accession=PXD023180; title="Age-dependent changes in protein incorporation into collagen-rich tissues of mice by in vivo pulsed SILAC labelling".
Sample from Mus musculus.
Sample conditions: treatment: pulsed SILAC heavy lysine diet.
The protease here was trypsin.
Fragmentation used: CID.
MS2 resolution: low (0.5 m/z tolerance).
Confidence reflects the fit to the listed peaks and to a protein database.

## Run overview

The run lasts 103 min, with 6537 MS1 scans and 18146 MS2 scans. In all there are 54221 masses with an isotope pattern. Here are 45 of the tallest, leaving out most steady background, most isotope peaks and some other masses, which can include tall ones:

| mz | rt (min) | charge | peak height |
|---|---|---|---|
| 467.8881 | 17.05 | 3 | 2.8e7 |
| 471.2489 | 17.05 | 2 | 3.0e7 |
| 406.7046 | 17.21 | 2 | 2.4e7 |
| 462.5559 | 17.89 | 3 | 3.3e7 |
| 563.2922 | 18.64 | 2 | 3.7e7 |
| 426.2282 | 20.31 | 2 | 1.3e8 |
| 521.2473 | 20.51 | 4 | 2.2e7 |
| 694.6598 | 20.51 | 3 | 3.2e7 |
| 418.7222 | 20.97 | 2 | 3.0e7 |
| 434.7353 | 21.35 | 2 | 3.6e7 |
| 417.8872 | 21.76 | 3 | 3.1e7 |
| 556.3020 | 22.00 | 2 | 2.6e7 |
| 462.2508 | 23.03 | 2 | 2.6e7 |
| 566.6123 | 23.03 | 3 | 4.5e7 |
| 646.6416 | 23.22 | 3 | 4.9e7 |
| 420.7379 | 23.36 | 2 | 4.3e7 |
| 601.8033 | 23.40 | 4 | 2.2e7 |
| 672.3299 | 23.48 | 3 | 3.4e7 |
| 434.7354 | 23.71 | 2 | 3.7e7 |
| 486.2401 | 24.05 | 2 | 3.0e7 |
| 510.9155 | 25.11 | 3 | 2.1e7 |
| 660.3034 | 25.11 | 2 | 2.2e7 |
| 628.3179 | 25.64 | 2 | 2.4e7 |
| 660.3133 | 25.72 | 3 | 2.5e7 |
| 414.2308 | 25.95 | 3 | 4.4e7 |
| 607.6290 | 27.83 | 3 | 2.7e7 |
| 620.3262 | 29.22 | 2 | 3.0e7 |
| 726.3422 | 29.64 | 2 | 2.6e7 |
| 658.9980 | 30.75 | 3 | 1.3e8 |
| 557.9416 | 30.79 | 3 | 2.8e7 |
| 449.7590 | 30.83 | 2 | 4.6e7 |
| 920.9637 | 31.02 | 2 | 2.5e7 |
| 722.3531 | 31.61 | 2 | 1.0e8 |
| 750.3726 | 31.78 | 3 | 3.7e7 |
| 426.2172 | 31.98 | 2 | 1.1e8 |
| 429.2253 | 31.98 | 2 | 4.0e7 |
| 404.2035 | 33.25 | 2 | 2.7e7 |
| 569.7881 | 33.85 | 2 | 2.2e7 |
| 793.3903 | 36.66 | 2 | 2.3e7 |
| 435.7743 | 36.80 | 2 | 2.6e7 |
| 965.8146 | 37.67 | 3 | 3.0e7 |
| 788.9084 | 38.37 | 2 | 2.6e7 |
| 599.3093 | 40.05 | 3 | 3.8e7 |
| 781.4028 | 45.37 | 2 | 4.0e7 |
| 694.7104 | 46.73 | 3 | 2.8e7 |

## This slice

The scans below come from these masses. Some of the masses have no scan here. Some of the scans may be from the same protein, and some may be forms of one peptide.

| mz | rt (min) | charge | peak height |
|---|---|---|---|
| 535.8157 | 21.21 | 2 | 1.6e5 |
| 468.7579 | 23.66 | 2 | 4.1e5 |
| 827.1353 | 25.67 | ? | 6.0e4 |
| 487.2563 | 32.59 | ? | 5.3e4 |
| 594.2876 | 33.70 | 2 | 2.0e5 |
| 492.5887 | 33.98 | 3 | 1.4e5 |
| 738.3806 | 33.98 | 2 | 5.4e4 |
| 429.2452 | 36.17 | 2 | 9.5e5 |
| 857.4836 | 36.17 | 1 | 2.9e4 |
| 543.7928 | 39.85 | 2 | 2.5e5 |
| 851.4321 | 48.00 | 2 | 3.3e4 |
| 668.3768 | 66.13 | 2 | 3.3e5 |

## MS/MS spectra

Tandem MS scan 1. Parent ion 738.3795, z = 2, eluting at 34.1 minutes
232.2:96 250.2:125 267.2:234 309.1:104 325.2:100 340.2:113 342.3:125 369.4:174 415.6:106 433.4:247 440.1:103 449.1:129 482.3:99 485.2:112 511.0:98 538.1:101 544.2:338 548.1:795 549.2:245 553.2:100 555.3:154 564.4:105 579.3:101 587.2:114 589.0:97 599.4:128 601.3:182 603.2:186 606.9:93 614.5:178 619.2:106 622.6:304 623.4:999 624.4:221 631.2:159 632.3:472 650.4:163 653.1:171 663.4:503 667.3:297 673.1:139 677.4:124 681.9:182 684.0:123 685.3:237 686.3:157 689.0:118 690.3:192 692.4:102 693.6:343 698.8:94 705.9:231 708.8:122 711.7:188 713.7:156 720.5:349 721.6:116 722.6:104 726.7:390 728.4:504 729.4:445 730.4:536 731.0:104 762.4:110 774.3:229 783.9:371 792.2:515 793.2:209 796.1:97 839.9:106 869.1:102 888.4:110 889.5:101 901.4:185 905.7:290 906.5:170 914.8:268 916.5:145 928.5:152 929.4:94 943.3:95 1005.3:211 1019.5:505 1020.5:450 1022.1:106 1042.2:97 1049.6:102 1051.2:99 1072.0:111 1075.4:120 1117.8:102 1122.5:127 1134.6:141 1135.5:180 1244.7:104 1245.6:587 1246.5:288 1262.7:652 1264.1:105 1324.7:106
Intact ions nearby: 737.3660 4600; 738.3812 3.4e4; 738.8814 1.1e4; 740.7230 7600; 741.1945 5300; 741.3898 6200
Peptide candidates:
1. NVQDNLEDFK[+6.0201]NK[+6.0201], 99%
From: Keratin, type II cytoskeletal 79 (Krt79, Q8VED5) (or a close relative)
Ions assigned: y2 267.2 | y4 548.1 | y5 663.4 | y6 792.2 | y7 905.7 | y8 1019.5 | y9 1134.6 | y10 1262.7 | b3 342.3 | b8 928.5 | b9 1075.4 | b3-NH3 325.2 | b4-NH3 440.1 | b5-H2O 553.2 | b6-NH3 667.3 | y4 13C 549.2 | y6 13C 793.2 | y7 13C 906.5 | b8 13C 929.4

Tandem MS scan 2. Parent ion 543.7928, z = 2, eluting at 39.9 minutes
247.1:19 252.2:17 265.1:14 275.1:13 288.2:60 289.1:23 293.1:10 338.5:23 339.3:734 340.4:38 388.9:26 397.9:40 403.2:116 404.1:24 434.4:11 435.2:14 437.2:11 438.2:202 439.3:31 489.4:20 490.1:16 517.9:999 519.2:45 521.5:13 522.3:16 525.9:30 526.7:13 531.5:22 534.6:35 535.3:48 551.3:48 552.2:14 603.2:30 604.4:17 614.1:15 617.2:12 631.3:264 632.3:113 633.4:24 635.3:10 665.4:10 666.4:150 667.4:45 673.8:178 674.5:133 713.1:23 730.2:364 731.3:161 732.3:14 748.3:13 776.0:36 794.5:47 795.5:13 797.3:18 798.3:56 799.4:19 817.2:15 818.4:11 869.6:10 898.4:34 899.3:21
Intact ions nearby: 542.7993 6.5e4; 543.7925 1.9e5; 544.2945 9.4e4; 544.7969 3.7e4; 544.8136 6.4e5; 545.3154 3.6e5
Peptide candidates:
1. EYQDLVSVK[+6.0201], 99%
From: Keratin, type II cytoskeletal 79 (Krt79, Q8VED5) (or a close relative)
Ions assigned: y3 339.3 | y4 438.2 | y5 551.3 | y6 666.4 | y7 794.5 | b3-H2O 403.2 | b4-NH3 519.2 | b5-H2O 631.3 | b6-H2O 730.2 | y4 13C 439.3 | y5 13C 552.2 | b5-H2O 13C 632.3 | y6 13C 667.4 | y7 13C 795.5

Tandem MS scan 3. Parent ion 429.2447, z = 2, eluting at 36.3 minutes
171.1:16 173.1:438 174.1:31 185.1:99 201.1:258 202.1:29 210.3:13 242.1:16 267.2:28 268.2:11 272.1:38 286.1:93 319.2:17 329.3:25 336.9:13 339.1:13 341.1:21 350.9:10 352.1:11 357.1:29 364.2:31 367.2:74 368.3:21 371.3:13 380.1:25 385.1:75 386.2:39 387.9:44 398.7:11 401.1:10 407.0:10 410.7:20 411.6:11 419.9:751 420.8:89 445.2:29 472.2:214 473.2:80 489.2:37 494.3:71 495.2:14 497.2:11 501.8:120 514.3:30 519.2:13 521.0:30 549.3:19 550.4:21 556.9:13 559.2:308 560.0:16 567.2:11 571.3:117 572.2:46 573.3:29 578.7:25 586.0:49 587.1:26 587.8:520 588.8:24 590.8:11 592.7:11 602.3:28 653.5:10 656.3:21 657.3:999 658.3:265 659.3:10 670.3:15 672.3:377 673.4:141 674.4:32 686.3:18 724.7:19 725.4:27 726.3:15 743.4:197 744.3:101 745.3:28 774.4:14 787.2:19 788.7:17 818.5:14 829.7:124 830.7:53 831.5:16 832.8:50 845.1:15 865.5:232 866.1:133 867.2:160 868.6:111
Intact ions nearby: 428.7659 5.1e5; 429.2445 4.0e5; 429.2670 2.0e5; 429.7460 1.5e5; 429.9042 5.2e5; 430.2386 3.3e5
Peptide candidates:
1. SLYNLGGK[+6.0201], 95%
From: Keratin, type II cytoskeletal 79 (Krt79, Q8VED5) (or a close relative)
Ions assigned: y3 267.2 | y4 380.1 | y5 494.3 | y6 657.3 | y6^2 329.3 | b2 201.1 | b3 364.2 | a2 173.1 | p-H2O^2 419.9 | y5 13C 495.2 | y6 13C 658.3

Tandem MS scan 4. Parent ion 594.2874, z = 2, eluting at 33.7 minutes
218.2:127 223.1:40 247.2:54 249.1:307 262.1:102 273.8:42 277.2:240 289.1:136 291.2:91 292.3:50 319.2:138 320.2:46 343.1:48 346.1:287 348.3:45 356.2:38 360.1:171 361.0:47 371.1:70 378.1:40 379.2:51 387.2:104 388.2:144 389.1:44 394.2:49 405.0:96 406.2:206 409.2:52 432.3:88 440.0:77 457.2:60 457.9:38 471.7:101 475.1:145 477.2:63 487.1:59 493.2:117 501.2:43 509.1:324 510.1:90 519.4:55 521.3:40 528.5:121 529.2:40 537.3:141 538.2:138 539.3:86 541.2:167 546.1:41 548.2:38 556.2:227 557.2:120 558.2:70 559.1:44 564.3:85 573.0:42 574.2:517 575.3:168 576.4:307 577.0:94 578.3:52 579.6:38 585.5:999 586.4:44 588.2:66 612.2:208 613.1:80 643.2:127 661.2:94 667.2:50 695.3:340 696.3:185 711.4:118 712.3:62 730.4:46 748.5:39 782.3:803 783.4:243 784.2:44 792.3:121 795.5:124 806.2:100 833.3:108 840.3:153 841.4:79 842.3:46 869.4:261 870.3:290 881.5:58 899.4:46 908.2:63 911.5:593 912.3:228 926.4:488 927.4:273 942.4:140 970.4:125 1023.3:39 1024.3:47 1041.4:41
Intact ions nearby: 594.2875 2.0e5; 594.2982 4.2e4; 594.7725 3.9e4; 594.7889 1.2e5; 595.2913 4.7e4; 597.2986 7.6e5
Peptide candidates:
1. GGFGSSVSYGAAK, 99%
From: Keratin, type II cytoskeletal 79 (Krt79, Q8VED5) (or a close relative)
Ions assigned: y2 218.2 | y3 289.1 | y4 346.1 | y5 509.1 | y7 695.3 | y8 782.3 | y9 869.4 | y10 926.4 | y11^2 537.3 | b3 262.1 | b4 319.2 | b5 406.2 | b6 493.2 | b10 899.4 | b11 970.4 | b12 1041.4 | y6-H2O 578.3 | b5-H2O 388.2 | b6-H2O 475.1 | b7-H2O 574.2 | b8-H2O 661.2 | a4 291.2 | a5 378.1 | a11 942.4 | p-H2O^2 585.5 | b5-H2O 13C 389.1 | y5 13C 510.1 | b7-H2O 13C 575.3 | y7 13C 696.3 | y8 13C 783.4 | y10 13C 927.4

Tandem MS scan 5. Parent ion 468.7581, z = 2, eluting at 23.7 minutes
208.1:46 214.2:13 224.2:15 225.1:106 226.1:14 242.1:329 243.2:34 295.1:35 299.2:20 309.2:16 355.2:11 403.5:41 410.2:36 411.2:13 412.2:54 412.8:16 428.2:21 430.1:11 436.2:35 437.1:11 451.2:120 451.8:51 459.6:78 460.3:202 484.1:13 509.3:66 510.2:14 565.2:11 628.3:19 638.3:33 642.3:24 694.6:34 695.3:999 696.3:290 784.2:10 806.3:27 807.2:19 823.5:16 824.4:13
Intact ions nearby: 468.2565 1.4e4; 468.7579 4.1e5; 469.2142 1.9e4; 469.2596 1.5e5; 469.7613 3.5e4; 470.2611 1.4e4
Peptide candidates:
1. LQGEVDAAK[+6.0201], 99%
From: Keratin, type II cytoskeletal 79 (Krt79, Q8VED5) (or a close relative)
Ions assigned: y3 295.1 | y6 638.3 | y7 695.3 | y8^2 412.2 | b2 242.1 | b3 299.2 | b4 428.2 | b6 642.3 | b2-NH3 225.1

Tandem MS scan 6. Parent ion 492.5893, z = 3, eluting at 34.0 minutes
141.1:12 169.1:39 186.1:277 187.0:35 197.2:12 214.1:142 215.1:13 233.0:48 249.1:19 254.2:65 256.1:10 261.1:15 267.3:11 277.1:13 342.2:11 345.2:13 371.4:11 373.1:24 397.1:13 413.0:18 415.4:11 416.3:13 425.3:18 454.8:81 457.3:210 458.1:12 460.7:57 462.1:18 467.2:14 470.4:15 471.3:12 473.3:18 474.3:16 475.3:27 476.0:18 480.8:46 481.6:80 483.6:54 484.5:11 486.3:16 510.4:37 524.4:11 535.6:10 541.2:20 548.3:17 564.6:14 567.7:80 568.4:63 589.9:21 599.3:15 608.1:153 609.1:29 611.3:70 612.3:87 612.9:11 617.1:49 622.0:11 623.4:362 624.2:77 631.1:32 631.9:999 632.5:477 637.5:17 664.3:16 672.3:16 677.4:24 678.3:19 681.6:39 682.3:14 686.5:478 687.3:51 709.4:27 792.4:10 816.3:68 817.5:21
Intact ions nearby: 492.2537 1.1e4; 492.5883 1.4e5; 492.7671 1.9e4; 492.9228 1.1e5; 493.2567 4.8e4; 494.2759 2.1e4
Peptide candidates:
1. NVQDNLEDFK[+6.0201]NK[+6.0201], 99%
From: Keratin, type II cytoskeletal 79 (Krt79, Q8VED5) (or a close relative)
Ions assigned: y8^2 510.4 | y9^2 567.7 | y10^2 631.9 | y11^2 681.6 | y11^3 454.8 | b2 214.1 | b4 457.3 | a2 186.1 | b4 13C 458.1

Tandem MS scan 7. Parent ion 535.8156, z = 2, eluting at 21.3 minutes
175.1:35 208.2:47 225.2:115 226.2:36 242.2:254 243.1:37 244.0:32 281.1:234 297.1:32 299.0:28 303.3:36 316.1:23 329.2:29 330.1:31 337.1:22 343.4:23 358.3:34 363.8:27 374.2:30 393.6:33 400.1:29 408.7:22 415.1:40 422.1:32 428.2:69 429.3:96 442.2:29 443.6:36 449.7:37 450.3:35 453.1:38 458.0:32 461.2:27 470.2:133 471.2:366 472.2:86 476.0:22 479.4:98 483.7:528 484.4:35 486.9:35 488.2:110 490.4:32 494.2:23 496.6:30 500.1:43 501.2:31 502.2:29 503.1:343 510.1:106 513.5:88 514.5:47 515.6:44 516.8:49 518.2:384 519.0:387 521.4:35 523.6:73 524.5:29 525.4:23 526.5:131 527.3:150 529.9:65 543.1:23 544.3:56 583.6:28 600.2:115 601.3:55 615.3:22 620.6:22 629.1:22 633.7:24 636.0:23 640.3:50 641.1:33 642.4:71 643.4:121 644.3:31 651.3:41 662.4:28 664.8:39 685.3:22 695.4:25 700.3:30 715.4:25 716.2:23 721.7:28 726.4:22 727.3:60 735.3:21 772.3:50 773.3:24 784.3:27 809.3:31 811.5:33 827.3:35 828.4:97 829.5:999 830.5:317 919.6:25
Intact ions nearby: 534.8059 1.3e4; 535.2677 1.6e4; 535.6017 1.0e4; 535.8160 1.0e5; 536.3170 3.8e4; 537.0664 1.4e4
Against scan 5, this peptide measures about 134.12 Da heavier. Recurring here: that scan's b2 and b4. Shifted by that mass, divided by the ion's charge: scan 5's y3 to 429.3 (y4 here), y7 to 829.5 (y8 here), y8^2 to 479.4 (y9^2 here).
Peptide candidates:
1. LQGEVDAAK[+6.0201]K[+6.0201], 99%
From: Keratin, type II cytoskeletal 79 (Krt79, Q8VED5) (or a close relative)
Ions assigned: y3 358.3 | y4 429.3 | y5 544.3 | y6 643.4 | y8 829.5 | y9^2 479.4 | b2 242.2 | b4 428.2 | b8 784.3 | y9-H2O^2 470.2 | b2-NH3 225.2 | b3-H2O 281.1 | b7-H2O 695.4 | y6 13C 644.3 | y8 13C 830.5

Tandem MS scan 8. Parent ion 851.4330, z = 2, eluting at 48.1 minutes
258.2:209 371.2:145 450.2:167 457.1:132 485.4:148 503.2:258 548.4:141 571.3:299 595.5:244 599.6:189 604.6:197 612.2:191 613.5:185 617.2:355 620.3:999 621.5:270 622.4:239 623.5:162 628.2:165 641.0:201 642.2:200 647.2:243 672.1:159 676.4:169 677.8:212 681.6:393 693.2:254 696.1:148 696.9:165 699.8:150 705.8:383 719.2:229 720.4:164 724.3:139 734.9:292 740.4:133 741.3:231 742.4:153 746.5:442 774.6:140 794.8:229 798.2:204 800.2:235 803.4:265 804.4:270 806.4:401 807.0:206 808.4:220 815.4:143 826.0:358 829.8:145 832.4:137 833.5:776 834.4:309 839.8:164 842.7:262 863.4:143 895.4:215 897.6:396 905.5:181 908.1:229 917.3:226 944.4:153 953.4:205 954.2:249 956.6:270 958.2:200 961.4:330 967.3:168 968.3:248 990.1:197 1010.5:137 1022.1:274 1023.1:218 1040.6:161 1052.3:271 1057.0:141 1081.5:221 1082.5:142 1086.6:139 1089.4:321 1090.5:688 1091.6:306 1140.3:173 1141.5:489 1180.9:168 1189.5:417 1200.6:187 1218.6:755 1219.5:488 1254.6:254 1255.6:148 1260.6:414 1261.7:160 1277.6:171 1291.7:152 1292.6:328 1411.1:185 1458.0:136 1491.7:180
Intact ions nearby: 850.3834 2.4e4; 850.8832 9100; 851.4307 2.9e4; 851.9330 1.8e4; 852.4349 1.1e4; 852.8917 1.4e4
Peptide candidates:
1. WALLQEQSQ[+0.9840]NTGVAR, 95%
From: Keratin, type II cytoskeletal 79 (Krt79, Q8VED5) (or a close relative)
Ions assigned: y5 503.2 | y6 617.2 | y7 746.5 | y8 833.5 | y9 961.4 | y10 1090.5 | y11 1218.6 | b2 258.2 | b3 371.2 | b5 612.2 | b6 741.3 | b8 956.6 | y5-H2O 485.4 | y11-H2O 1200.6 | b6-NH3 724.3 | p-H2O^2 842.7 | y8 13C 834.4 | y10 13C 1091.6 | y11 13C 1219.5

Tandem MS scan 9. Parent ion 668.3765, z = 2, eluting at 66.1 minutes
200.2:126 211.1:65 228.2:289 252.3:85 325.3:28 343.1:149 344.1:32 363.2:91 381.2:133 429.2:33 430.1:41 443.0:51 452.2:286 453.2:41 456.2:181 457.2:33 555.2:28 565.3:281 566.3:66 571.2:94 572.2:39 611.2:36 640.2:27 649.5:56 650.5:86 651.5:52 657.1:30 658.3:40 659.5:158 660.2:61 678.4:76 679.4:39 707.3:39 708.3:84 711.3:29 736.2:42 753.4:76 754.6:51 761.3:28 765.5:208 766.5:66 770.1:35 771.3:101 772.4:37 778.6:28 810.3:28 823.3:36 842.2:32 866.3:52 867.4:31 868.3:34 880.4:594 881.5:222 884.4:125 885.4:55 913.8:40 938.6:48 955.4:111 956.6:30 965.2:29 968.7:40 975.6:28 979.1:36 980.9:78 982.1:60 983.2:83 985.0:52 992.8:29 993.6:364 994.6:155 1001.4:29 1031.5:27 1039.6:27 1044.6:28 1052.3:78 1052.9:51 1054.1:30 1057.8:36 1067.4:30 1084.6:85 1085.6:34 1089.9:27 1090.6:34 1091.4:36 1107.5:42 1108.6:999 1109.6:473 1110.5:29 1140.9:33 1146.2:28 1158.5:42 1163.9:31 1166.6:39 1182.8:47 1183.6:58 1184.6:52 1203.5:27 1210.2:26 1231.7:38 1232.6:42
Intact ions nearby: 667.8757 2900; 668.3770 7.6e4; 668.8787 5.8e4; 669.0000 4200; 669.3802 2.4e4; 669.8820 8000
Peptide candidates:
1. NLDLDSIIAEVK[+6.0201], 99%
From: Keratin, type II cytoskeletal 79 (Krt79, Q8VED5) (or a close relative)
Ions assigned: y2 252.3 | y3 381.2 | y4 452.2 | y5 565.3 | y6 678.4 | y7 765.5 | y8 880.4 | y9 993.6 | y10 1108.6 | b2 228.2 | b3 343.1 | b4 456.2 | b5 571.2 | b6 658.3 | b7 771.3 | b8 884.4 | b9 955.4 | b10 1084.6 | b11 1183.6 | y3-H2O 363.2 | y9-H2O 975.6 | y10-H2O 1090.6 | b2-NH3 211.1 | b6-H2O 640.2 | b7-H2O 753.4 | b10-NH3 1067.4 | b11-NH3 1166.6 | a2 200.2 | p-H2O^2 659.5 | y4 13C 453.2 | b4 13C 457.2 | y5 13C 566.3 | b5 13C 572.2 | y6 13C 679.4 | y7 13C 766.5 | b7 13C 772.4 | y8 13C 881.5 | b8 13C 885.4 | b9 13C 956.6 | y9 13C 994.6 | b10 13C 1085.6 | y10 13C 1109.6 | b11 13C 1184.6

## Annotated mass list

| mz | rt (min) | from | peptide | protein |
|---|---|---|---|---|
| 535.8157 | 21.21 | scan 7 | LQGEVDAAK[+6.0201]K[+6.0201] | Krt79 (or a close relative) |
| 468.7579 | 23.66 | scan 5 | LQGEVDAAK[+6.0201] | Krt79 (or a close relative) |
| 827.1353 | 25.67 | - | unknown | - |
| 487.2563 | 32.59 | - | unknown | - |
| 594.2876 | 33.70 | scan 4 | GGFGSSVSYGAAK | Krt79 (or a close relative) |
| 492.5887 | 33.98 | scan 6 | NVQDNLEDFK[+6.0201]NK[+6.0201] | Krt79 (or a close relative) |
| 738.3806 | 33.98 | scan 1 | NVQDNLEDFK[+6.0201]NK[+6.0201] | Krt79 (or a close relative) |
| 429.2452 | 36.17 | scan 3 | SLYNLGGK[+6.0201] | Krt79 (or a close relative) |
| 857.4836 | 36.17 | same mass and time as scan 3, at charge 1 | SLYNLGGK[+6.0201] | Krt79 (or a close relative) |
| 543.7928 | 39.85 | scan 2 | EYQDLVSVK[+6.0201] | Krt79 (or a close relative) |
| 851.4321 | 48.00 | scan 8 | WALLQEQSQ[+0.9840]NTGVAR | Krt79 (or a close relative) |
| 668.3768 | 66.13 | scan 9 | NLDLDSIIAEVK[+6.0201] | Krt79 (or a close relative) |

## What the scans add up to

- Scans 1, 2, 3, 4, 5, 6, 7, 8 and 9: 8 peptides of Keratin, type II cytoskeletal 79 (Krt79, Q8VED5). These scans cover residues 61-68, 171-185, 218-229, 304-315, 368-377, 424-432 and 495-507 of its 531 residues.